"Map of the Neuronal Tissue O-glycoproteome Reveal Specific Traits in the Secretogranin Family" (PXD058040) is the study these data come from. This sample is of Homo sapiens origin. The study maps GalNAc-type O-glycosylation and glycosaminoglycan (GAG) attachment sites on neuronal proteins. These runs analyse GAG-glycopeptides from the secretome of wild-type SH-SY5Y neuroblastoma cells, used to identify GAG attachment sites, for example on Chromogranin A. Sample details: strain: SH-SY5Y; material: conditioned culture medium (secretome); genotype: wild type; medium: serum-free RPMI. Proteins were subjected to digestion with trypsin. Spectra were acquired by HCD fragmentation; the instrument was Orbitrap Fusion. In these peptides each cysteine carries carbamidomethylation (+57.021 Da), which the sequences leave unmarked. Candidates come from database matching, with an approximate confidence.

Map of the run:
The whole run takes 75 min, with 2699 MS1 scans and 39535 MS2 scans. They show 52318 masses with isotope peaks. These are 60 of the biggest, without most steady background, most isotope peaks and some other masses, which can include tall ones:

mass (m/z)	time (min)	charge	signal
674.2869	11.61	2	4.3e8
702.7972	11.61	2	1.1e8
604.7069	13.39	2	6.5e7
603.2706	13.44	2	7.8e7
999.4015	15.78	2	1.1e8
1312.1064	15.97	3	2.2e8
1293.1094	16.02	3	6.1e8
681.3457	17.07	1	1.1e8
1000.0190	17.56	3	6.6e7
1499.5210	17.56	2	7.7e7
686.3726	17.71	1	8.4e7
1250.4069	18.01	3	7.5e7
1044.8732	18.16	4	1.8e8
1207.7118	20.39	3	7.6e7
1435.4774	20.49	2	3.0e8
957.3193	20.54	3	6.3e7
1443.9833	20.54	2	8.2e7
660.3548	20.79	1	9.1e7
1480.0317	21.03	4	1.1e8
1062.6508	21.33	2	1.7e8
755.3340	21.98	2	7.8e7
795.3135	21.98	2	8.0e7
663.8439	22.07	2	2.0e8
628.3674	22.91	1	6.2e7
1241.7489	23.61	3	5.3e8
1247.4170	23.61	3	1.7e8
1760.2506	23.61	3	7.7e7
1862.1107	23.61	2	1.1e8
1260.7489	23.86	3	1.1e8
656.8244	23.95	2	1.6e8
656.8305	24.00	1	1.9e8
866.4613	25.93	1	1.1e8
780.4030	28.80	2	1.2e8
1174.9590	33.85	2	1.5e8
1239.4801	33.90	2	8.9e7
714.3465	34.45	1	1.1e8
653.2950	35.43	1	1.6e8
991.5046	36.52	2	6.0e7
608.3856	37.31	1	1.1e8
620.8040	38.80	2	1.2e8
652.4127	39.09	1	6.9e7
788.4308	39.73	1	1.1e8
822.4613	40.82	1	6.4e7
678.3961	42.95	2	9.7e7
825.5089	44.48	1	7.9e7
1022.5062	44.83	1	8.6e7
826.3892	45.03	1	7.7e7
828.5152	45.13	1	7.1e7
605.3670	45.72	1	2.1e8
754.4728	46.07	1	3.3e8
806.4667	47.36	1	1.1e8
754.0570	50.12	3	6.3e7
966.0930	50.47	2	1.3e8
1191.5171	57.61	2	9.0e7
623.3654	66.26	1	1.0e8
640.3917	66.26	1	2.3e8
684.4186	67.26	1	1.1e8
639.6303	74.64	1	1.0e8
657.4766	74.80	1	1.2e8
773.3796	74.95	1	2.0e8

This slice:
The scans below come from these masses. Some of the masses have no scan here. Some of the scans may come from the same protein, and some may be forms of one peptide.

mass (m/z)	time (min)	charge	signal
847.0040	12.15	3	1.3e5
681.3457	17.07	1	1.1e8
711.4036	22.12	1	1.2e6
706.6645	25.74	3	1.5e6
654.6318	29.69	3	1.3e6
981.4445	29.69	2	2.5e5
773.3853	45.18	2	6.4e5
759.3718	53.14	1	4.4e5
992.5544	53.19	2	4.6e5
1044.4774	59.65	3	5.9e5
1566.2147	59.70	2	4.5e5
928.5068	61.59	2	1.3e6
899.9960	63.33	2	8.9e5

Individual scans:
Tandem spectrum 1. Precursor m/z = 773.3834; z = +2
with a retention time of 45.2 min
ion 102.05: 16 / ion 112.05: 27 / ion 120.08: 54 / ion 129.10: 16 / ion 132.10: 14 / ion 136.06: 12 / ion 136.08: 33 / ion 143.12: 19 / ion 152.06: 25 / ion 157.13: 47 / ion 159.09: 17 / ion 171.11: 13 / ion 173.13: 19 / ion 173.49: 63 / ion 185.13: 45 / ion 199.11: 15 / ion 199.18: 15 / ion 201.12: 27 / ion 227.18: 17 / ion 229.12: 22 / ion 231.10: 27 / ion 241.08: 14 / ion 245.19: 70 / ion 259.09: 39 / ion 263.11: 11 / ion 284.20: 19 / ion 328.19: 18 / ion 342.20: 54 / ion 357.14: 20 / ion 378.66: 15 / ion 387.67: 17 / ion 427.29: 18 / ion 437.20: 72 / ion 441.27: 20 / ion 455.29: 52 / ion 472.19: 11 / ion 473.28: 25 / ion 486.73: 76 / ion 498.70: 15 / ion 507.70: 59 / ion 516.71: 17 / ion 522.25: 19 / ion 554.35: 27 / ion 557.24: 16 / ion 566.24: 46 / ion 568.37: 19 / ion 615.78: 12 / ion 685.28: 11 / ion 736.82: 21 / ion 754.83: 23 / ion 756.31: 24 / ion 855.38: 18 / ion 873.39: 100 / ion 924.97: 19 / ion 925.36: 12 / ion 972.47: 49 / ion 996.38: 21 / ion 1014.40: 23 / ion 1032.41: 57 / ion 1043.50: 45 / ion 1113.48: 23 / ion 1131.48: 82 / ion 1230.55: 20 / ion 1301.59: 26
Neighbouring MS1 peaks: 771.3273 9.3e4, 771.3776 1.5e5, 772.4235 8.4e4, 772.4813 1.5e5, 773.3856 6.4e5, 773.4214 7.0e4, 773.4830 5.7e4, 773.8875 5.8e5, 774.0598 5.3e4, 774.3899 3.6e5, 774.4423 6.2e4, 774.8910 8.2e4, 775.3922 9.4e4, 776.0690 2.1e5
Marked peaks: y1 +I = 132.10; y2 +L = 245.19; b2 +EE = 259.09; b11 = 1032.41; b12 +V = 1131.48; b13 +V = 1230.55; b14 +A = 1301.59; y2-H2O = 227.18; b2-H2O = 241.08; b11-H2O = 1014.40; b12-H2O = 1113.48; a1 = 102.05; a2 = 231.10; int VAL = 284.20; int PGSD = 357.14
First choice: EEPGSDSGTTAVVALI, 90%

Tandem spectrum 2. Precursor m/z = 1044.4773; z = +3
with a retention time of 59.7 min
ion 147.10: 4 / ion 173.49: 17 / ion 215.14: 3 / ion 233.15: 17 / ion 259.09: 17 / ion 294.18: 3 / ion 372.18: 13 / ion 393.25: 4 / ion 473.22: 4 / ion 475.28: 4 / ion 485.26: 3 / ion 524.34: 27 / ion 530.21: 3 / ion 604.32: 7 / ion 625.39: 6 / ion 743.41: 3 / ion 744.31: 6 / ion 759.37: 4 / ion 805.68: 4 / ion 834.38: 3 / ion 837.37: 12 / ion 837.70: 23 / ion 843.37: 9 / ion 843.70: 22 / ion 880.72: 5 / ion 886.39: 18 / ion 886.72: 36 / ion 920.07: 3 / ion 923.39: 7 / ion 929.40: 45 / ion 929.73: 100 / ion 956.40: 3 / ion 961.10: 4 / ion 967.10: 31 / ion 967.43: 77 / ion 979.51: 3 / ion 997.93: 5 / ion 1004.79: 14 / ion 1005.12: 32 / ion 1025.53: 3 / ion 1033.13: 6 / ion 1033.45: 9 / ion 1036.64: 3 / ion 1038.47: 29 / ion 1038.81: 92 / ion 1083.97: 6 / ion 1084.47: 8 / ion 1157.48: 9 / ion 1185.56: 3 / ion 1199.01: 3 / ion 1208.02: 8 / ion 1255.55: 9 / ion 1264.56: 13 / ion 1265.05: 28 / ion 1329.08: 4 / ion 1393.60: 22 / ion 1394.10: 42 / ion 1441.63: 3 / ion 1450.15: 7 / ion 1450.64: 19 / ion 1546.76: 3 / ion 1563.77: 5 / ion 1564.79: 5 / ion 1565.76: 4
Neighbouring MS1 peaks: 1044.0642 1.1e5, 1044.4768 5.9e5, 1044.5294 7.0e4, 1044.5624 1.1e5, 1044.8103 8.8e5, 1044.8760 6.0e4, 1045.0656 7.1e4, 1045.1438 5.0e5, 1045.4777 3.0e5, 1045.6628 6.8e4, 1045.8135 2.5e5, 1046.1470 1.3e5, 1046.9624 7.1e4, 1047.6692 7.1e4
Marked peaks: y2 +LT = 233.15; y4 +EL = 475.28; y5 +E = 604.32; b5 = 530.21; b7 +DV = 744.31; b18++ = 997.93; b19++ +A = 1033.45; b20++ +T = 1083.97; b21++ +M[+15.9949] = 1157.48; b22++ +T = 1208.02; b23++ +I = 1264.56; b24++ +E = 1329.08; b25++ +E = 1393.60; b26++ +L = 1450.15; y2-H2O = 215.14; y21-H2O++ = 1185.56; b22-H2O++ = 1199.01; b23-H2O++ = 1255.55; b26-NH3++ = 1441.63; prec-H2O+++ = 1038.47; prec-NH3+++ = 1038.81; int IEE = 372.18; int TIEE = 473.22; int IEEL = 485.26; b20++ iso1 = 1084.47; b23++ iso1 = 1265.05; b25++ iso1 = 1394.10
First choice: VADEDDVDNEEAALLHEEATM[+15.9949]TIEELLT, 90%

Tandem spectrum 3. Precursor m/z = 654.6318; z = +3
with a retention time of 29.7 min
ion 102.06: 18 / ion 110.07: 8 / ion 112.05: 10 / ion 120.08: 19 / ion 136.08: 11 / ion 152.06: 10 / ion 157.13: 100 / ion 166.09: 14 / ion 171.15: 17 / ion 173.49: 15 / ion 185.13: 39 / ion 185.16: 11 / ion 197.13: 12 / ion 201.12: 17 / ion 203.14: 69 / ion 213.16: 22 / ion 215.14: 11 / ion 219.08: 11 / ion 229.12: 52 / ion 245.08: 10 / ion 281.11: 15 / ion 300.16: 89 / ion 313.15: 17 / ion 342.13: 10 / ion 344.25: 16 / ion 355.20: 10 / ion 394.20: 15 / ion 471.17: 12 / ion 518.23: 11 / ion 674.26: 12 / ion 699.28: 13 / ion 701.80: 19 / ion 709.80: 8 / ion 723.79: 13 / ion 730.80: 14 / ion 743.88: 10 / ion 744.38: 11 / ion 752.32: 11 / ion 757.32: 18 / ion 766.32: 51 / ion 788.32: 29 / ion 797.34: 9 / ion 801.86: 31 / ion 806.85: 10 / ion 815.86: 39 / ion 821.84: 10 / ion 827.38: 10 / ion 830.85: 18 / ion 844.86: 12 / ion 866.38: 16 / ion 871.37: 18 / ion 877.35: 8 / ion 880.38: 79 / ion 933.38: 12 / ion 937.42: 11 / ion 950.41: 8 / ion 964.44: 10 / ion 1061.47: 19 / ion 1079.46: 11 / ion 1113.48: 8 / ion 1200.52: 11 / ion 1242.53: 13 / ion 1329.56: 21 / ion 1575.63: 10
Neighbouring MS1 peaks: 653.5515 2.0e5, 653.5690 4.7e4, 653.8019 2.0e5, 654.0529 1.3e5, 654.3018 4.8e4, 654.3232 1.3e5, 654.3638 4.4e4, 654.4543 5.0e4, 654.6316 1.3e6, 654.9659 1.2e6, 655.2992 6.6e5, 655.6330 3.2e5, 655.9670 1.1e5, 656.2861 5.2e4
Marked peaks: y2 +LA = 203.14; b2 +AL = 185.13; b3 +D = 300.16; b5 +MS = 518.23; b8 +YDH = 933.38; b9 +K = 1061.47; b12++ +PED = 701.80; b13++ +E = 766.32; b14++ +V = 815.86; b15++ +E = 880.38; b13-H2O++ = 757.32; b14-H2O++ = 806.85; b15-H2O++ = 871.37; a2 = 157.13; int LD-CO = 201.12; int MS = 219.08; int LD = 229.12; int ED = 245.08; int PED = 342.13; int KPE = 355.20; int PEDE = 471.17; int PEDEVE = 699.28; immonium E = 102.06; immonium H = 110.07; immonium Y = 136.08
First choice: ALDMSYDHKPEDEVELA, 99%

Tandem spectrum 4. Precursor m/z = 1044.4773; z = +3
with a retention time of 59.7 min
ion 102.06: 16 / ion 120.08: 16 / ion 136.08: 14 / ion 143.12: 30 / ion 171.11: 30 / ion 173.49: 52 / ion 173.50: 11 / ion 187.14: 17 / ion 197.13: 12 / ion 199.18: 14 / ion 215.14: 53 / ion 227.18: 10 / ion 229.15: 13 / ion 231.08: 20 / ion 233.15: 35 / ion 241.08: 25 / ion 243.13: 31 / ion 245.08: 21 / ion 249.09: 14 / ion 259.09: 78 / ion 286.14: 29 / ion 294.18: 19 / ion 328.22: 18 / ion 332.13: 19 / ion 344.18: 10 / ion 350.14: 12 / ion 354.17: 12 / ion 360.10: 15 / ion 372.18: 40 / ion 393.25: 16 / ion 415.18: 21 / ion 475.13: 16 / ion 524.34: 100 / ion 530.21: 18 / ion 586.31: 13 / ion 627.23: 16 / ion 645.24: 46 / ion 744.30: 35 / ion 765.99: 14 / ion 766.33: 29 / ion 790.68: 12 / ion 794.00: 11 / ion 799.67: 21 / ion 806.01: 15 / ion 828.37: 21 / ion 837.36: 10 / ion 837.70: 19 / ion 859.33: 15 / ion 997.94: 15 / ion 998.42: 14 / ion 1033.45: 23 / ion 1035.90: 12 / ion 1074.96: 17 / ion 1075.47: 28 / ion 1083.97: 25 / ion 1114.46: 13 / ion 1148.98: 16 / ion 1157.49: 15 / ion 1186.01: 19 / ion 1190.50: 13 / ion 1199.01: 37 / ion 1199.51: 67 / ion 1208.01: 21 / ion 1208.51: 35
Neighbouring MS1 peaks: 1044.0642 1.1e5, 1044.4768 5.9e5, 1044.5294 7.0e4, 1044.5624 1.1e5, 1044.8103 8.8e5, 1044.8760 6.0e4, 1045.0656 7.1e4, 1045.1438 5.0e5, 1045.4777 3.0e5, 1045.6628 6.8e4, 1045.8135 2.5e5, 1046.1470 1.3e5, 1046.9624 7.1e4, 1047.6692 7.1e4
The same precursor as scan 2 and at about the same time. The peaks in common include that scan's b5, b7, b18++, b19++, b20++, b21++, b22++ and y2.
Marked peaks: y2 +LT = 233.15; b2 +VA = 171.11; b3 +D = 286.14; b4 +E = 415.18; b5 +D = 530.21; b6 +D = 645.24; b7 +V = 744.30; b8 +D = 859.33; b18++ = 997.94; b19++ +A = 1033.45; b20++ +T = 1083.97; b21++ +M[+15.9949] = 1157.49; b22++ +T = 1208.01; y1-H2O = 102.06; y2-H2O = 215.14; y3-H2O = 328.22; y5-H2O = 586.31; b6-H2O = 627.23; b20-H2O++ = 1074.96; b21-NH3++ = 1148.98; b22-H2O++ = 1199.01; b22-NH3++ = 1199.51; a2 = 143.12; int LL-CO = 199.18; int LL = 227.18; int TM[+15.9949]-H2O = 231.08; int EE-H2O = 241.08; int IE = 243.13; int DE = 245.08; int TM[+15.9949] = 249.09; int EE = 259.09; int TM[+15.9949]T-H2O = 332.13; int TIE = 344.18; int TM[+15.9949]T = 350.14; int IEE-H2O = 354.17; int DED = 360.10; int IEE = 372.18; int DEDD = 475.13; b20-H2O++ iso1 = 1075.47; b22++ iso1 = 1208.51
First choice: VADEDDVDNEEAALLHEEATM[+15.9949]TIEELLT, 90%

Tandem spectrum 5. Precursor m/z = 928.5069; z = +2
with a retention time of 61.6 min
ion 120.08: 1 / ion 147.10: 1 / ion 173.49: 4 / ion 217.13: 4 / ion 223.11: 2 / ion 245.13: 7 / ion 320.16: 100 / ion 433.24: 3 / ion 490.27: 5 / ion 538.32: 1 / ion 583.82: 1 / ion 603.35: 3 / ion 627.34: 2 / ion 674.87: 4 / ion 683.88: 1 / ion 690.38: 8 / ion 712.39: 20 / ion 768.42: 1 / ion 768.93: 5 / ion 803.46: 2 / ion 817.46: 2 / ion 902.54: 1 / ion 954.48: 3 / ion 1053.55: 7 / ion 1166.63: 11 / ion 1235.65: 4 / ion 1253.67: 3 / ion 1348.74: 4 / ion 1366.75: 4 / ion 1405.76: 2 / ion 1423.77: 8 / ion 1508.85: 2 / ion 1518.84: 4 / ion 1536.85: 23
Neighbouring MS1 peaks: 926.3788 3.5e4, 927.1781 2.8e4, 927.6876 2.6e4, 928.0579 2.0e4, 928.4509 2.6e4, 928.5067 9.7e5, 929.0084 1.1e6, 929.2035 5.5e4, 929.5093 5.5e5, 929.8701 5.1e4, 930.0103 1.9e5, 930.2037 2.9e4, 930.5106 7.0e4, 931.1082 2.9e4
Marked peaks: y2 +FG = 223.11; y3 +P = 320.16; y4 +L = 433.24; y5 +G = 490.27; y6 +L = 603.35; y7 +S = 690.38; y8 +I = 803.46; y9 +V = 902.54; b5 = 538.32; b7 +TE = 768.42; b9 +GE = 954.48; b10 +V = 1053.55; b11 +I = 1166.63; b12 +S = 1253.67; b13 +L = 1366.75; b14 +G = 1423.77; b15 +L = 1536.85; b12-H2O = 1235.65; b13-H2O = 1348.74; b14-H2O = 1405.76; b15-H2O = 1518.84; a15 = 1508.85; int PF-CO = 217.13; int PF = 245.13; immonium F = 120.08
First choice: LPIDVTEGEVISLGLPFG, 98%

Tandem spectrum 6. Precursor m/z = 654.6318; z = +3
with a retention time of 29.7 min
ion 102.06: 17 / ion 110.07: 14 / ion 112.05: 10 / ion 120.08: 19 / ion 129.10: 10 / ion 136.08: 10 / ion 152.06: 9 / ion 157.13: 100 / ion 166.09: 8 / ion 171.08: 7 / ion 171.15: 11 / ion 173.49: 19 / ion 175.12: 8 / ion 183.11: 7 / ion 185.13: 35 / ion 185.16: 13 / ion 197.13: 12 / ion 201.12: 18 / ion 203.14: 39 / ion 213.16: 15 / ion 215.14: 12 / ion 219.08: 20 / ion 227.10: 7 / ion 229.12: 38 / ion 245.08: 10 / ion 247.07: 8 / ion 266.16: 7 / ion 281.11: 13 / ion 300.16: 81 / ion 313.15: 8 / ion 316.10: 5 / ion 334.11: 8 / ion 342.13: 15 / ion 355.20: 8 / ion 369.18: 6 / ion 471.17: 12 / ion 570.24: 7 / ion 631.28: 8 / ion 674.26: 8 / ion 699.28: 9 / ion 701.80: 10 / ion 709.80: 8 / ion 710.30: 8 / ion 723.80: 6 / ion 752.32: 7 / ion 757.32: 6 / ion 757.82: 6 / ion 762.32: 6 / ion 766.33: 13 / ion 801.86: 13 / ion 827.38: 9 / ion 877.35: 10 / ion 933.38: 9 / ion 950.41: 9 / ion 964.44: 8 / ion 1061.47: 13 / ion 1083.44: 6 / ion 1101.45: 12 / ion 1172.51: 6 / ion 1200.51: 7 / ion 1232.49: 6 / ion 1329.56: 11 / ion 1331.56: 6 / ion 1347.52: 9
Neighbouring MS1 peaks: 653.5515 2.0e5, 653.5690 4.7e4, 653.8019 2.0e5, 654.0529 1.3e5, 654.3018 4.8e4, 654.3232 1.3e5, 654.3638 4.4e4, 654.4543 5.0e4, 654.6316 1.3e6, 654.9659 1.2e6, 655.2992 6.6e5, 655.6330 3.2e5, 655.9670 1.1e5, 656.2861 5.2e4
Same precursor as scan 3 and at about the same time. Shared peaks include scan 3's b2, b3, b8, b9, b12++, b13++ and y2.
Marked peaks: y2 +LA = 203.14; b2 +AL = 185.13; b3 +D = 300.16; b8 = 933.38; b9 +K = 1061.47; b12++ +PED = 701.80; b13++ +E = 766.33; b13-H2O++ = 757.32; a2 = 157.13; int DMS-H2O = 316.10; int DMS = 334.11; int PED = 342.13; int KPE = 355.20; int PEDE = 471.17; int PEDEV = 570.24; int PEDEVE = 699.28; immonium E = 102.06; immonium H = 110.07; immonium Y = 136.08; b13-H2O++ iso1 = 757.82
First choice: ALDMSYDHKPEDEVELA, 90%

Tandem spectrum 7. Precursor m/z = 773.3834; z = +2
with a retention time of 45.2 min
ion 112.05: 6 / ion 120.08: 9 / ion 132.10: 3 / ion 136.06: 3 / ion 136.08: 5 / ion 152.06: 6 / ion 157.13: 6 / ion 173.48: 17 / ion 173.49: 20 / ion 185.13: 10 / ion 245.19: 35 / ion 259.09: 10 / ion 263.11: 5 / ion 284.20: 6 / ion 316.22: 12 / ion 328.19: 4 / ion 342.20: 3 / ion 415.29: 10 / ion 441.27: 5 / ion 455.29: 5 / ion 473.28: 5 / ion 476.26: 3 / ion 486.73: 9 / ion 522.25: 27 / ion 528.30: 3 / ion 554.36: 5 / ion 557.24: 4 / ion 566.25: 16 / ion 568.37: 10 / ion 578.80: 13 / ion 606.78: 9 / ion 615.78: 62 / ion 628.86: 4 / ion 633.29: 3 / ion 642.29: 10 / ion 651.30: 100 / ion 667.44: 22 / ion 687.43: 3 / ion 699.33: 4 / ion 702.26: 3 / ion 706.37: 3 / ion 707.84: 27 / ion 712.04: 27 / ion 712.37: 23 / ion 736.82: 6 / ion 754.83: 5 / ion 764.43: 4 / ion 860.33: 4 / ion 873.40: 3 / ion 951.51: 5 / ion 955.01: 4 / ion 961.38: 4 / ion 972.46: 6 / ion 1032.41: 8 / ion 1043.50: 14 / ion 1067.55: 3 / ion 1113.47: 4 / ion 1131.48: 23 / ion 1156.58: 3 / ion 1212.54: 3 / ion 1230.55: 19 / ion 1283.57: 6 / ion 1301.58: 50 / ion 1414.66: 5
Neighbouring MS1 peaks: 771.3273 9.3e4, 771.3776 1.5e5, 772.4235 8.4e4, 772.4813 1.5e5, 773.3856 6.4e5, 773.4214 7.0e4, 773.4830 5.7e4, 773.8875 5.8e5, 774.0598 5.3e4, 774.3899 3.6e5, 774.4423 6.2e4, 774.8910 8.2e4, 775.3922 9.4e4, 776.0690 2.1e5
Same precursor as scan 1 and at about the same time. The peaks in common include scan 1's b2, b11, b12, b13, b14, y1 and y2.
Marked peaks: y1 +I = 132.10; y2 +L = 245.19; y3 +A = 316.22; y4 +V = 415.29; b2 +EE = 259.09; b7 = 702.26; b9 +GT = 860.33; b10 +T = 961.38; b11 +A = 1032.41; b12 +V = 1131.48; b13 +V = 1230.55; b14 +A = 1301.58; b15 +L = 1414.66; b12-H2O = 1113.47; b13-H2O = 1212.54; b14-H2O = 1283.57; int VAL = 284.20
First choice: EEPGSDSGTTAVVALI, 99%

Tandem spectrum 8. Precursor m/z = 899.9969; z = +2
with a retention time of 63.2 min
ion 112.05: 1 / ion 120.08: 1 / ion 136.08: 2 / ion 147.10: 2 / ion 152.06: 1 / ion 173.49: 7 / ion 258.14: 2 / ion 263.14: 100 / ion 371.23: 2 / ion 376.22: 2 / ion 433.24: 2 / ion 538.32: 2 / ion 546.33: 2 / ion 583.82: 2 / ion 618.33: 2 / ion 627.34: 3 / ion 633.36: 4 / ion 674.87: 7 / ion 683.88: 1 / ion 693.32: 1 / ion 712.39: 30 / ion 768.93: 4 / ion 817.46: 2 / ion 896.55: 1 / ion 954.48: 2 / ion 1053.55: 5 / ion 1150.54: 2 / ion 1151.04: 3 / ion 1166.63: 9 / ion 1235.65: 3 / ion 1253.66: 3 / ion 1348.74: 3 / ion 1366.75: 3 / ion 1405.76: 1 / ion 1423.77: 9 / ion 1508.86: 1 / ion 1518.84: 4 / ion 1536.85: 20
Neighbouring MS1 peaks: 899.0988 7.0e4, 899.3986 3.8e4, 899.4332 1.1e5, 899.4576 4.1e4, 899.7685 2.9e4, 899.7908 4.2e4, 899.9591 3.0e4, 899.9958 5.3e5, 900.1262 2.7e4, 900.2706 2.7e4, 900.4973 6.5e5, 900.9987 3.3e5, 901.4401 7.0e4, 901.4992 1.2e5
Compared with scan 5, this peptide measures about 57.02 Da lighter. Recurring here: scan 5's b5, b9, b10, b11, b12, b13, b14 and b15. Moved by the same mass: scan 5's y3 to 263.14 (y2 here), y4 to 376.22 (y3 here), y5 to 433.24 (y4 here), y6 to 546.33 (y5 here), y7 to 633.36 (y6 here).
Marked peaks: y2 +PF = 263.14; y3 +L = 376.22; y4 +G = 433.24; y5 +L = 546.33; y6 +S = 633.36; b5 = 538.32; b9 = 954.48; b10 +V = 1053.55; b11 +I = 1166.63; b12 +S = 1253.66; b13 +L = 1366.75; b14 +G = 1423.77; b15 +L = 1536.85; b12-H2O = 1235.65; b13-H2O = 1348.74; b14-H2O = 1405.76; b15-H2O = 1518.84; a15 = 1508.86; int SLG = 258.14; int ISLG = 371.23; immonium F = 120.08
First choice: LPIDVTEGEVISLGLPF, 95%

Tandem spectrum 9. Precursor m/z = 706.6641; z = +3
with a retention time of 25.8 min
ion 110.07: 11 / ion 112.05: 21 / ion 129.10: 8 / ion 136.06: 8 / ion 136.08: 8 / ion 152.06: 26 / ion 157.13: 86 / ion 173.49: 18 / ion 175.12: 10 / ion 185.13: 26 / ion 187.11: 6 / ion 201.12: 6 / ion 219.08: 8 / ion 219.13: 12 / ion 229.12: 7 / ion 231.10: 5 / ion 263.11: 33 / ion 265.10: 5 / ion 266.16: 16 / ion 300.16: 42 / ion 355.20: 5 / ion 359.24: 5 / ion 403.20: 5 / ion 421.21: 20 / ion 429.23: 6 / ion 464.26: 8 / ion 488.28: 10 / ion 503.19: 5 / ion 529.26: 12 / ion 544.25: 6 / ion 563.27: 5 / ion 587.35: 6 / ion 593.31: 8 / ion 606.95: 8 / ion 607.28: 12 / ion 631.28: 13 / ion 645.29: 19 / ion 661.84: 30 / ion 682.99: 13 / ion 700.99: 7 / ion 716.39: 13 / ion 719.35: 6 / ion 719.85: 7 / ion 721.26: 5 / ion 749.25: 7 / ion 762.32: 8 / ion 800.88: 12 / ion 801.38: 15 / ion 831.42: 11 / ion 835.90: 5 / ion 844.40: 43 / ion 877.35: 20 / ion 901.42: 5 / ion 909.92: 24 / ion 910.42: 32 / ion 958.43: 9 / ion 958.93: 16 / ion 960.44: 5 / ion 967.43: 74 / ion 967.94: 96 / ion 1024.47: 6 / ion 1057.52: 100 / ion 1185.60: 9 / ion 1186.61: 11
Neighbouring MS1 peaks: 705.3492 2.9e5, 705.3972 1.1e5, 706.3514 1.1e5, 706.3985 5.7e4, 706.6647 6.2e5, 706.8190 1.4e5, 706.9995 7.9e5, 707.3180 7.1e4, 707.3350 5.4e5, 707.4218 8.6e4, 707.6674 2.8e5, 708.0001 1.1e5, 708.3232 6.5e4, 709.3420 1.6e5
Compared with scan 3, the neutral mass is about 156.10 Da heavier. Recurring here: that scan's b2 and b3. Shifted by that mass: scan 3's y2 to 359.24 (y3 here).
Marked peaks: y1 +R = 175.12; y3 +LA = 359.24; y4 +E = 488.28; y5 +V = 587.35; y6 +E = 716.39; y7 +D = 831.42; y9 +PE = 1057.52; y9++ = 529.26; y10 +K = 1185.60; y10++ = 593.31; y11++ +H = 661.84; y12++ +D = 719.35; y13++ +Y = 800.88; y14++ +S = 844.40; y15++ +M = 909.92; y15+++ = 606.95; y16++ +D = 967.43; y16+++ = 645.29; y17+++ +L = 682.99; b2 +AL = 185.13; b3 +D = 300.16; y16-H2O++ = 958.43; y16-NH3++ = 958.93; a2 = 157.13; prec-NH3+++ = 700.99; int LD-CO = 201.12; int MS = 219.08; int LD = 229.12; int HK = 266.16; int KPE = 355.20; int SYDH = 503.19; int YDHK = 544.25; immonium H = 110.07; immonium Y = 136.08; y15+++ iso1 = 607.28; y12++ iso1 = 719.85; y13++ iso1 = 801.38; y15++ iso1 = 910.42; y16++ iso1 = 967.94; y10 iso1 = 1186.61
First choice: ALDMSYDHKPEDEVELAR, 99%

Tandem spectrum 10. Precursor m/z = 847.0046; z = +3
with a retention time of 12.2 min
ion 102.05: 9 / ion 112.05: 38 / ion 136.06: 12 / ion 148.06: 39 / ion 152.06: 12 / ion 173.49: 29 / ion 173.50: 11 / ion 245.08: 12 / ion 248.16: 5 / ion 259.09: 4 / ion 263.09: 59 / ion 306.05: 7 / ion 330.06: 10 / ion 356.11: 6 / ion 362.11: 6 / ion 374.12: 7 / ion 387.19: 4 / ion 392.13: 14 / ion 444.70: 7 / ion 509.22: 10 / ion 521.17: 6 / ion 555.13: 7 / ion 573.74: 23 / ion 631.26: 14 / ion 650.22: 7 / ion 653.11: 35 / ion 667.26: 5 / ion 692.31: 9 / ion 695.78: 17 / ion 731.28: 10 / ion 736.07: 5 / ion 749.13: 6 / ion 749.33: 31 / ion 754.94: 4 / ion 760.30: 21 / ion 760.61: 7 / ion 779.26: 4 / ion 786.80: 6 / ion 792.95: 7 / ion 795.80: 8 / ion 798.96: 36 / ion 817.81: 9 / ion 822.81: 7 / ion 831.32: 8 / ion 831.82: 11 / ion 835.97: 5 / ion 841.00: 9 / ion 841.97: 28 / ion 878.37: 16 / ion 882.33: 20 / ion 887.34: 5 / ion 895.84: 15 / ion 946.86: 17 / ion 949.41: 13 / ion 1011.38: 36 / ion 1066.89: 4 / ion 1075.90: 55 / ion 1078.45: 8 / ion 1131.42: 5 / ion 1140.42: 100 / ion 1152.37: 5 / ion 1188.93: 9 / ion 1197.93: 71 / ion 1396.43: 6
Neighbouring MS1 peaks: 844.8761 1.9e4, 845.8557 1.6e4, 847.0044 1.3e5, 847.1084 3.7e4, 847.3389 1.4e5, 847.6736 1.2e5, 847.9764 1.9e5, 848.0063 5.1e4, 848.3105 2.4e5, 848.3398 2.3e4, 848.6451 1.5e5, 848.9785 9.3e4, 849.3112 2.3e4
Marked peaks: y2 +TK = 248.16; y6 = 692.31; y7 +G = 749.33; y8 +E = 878.37; y9 +A = 949.41; y10 +E = 1078.45; b2 +EE = 259.09; b13++ = 731.28; b14++ +E = 795.80; b15++ +A = 831.32; b16++ +E = 895.84; b14-H2O++ = 786.80; b15-NH3++ = 822.81; a1 = 102.05; prec-H2O+++ = 841.00; b15++ iso1 = 831.82
First choice: EEEGKEEEGGEEEEAEGGEEETK, 90%

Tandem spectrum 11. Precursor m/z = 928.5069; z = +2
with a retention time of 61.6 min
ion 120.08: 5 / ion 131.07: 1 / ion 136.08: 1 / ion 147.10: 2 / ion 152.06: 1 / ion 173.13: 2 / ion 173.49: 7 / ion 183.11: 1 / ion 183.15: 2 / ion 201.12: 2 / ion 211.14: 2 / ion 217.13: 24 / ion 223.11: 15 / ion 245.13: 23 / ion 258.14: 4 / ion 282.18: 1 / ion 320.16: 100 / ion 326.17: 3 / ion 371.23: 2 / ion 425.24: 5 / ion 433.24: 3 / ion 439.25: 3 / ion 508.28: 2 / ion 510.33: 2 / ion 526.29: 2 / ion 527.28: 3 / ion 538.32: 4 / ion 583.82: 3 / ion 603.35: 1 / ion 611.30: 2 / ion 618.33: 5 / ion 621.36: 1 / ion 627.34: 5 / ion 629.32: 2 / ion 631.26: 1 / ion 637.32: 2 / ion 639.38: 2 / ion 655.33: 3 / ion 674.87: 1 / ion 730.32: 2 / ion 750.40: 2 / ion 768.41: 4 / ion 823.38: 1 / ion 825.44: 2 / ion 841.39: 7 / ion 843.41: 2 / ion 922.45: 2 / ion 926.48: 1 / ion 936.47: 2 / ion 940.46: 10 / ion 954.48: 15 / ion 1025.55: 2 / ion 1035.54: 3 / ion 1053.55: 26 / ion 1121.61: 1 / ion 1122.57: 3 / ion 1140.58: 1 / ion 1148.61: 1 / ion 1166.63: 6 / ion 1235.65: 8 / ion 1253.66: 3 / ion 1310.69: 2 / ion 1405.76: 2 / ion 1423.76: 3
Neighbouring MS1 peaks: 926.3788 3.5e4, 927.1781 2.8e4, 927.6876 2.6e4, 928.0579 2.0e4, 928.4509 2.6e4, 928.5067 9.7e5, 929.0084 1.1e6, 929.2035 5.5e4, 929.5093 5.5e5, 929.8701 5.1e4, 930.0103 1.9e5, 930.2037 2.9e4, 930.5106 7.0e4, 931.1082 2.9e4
Same precursor as scan 5 and at about the same time. Recurring here: scan 5's b10, b11, b12, b14, y2, y3, y4 and y6.
Marked peaks: y2 +FG = 223.11; y3 +P = 320.16; y4 +L = 433.24; y6 +LG = 603.35; b2 +LP = 211.14; b4 +ID = 439.25; b5 +V = 538.32; b6 +T = 639.38; b7 +E = 768.41; b8 +G = 825.44; b9 +E = 954.48; b10 +V = 1053.55; b11 +I = 1166.63; b12 +S = 1253.66; b14 +LG = 1423.76; b6-H2O = 621.36; b7-H2O = 750.40; b9-H2O = 936.47; b10-H2O = 1035.54; b11-H2O = 1148.61; b12-H2O = 1235.65; b14-H2O = 1405.76; a2 = 183.15; a5 = 510.33; a9 = 926.48; a10 = 1025.55; int VT-CO = 173.13; int VT-H2O = 183.11; int VT = 201.12; int PF-CO = 217.13; int PF = 245.13; int SLG = 258.14; int PID = 326.17; int ISLG = 371.23; int PIDV = 425.24; int PIDVT = 526.29; int PIDVTE = 655.33; immonium F = 120.08
First choice: LPIDVTEGEVISLGLPFG, 99%

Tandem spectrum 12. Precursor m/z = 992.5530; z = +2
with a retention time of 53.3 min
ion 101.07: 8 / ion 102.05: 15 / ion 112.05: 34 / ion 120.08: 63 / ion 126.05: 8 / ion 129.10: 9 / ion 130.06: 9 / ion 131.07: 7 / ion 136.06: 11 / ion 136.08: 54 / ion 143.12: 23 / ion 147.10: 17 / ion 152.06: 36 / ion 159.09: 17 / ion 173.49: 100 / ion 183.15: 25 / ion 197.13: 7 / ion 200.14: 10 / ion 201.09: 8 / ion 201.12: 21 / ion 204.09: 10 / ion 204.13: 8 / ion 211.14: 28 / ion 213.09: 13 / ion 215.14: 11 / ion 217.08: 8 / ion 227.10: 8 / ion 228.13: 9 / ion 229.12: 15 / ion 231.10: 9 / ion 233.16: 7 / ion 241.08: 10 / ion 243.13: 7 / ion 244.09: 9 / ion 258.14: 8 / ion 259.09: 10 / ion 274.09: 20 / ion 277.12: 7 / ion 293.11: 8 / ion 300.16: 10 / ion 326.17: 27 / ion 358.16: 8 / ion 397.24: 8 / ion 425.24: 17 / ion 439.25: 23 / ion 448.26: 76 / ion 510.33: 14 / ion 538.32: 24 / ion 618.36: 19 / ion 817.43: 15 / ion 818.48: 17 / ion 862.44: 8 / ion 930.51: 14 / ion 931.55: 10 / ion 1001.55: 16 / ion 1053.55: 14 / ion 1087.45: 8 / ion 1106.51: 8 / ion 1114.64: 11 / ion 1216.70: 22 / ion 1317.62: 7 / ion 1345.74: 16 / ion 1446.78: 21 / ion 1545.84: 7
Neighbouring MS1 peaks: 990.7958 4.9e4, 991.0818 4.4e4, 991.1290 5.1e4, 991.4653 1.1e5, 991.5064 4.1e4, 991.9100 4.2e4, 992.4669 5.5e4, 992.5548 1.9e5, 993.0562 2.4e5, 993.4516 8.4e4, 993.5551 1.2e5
Compared with scan 5, the neutral mass is about 128.09 Da heavier. Recurring here: scan 5's b5 and b10. Moved by the same mass: scan 5's y3 to 448.26 (y4 here), y5 to 618.36 (y6 here), y7 to 818.48 (y8 here), y8 to 931.55 (y9 here).
Marked peaks: y2 +GK = 204.13; y4 +PF = 448.26; y6 +GL = 618.36; y8 +SL = 818.48; y9 +I = 931.55; y12 +GEV = 1216.70; y13 +E = 1345.74; y14 +T = 1446.78; b2 +LP = 211.14; b4 +ID = 439.25; b5 +V = 538.32; b10 = 1053.55; y1-H2O = 129.10; a2 = 183.15; a5 = 510.33; int SLG = 258.14; int PID = 326.17; int PIDV = 425.24; immonium E = 102.05; immonium F = 120.08
First choice: LPIDVTEGEVISLGLPFGK, 98%

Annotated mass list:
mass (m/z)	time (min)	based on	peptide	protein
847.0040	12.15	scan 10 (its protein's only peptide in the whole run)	EEEGKEEEGGEEEEAEGGEEETK	NEFH (rests on one peptide)
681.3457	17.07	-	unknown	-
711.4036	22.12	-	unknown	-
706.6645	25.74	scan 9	ALDMSYDHKPEDEVELAR	PPM1G
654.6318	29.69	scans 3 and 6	ALDMSYDHKPEDEVELA	PPM1G
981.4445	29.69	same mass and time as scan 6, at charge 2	ALDMSYDHKPEDEVELA	PPM1G
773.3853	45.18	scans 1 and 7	EEPGSDSGTTAVVALI	PPM1G
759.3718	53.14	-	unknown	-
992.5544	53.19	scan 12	LPIDVTEGEVISLGLPFGK	PTBP1
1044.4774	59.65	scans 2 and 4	VADEDDVDNEEAALLHEEATM[+15.9949]TIEELLT	PPM1G
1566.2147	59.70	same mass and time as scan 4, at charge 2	VADEDDVDNEEAALLHEEATM[+15.9949]TIEELLT	PPM1G
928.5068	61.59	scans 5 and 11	LPIDVTEGEVISLGLPFG	PTBP1
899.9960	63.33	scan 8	LPIDVTEGEVISLGLPF	PTBP1

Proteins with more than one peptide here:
- Scans 1, 2, 3, 4, 6, 7 and 9: 4 peptides of Protein phosphatase 1G (PPM1G, O15355). These scans cover residues 131-158, 321-336 and 359-376 of its 546 residues.
- Scans 5, 8, 11 and 12: 3 peptides of Polypyrimidine tract-binding protein 1 (PTBP1, P26599). These scans cover residues 66-84 of its 557 residues.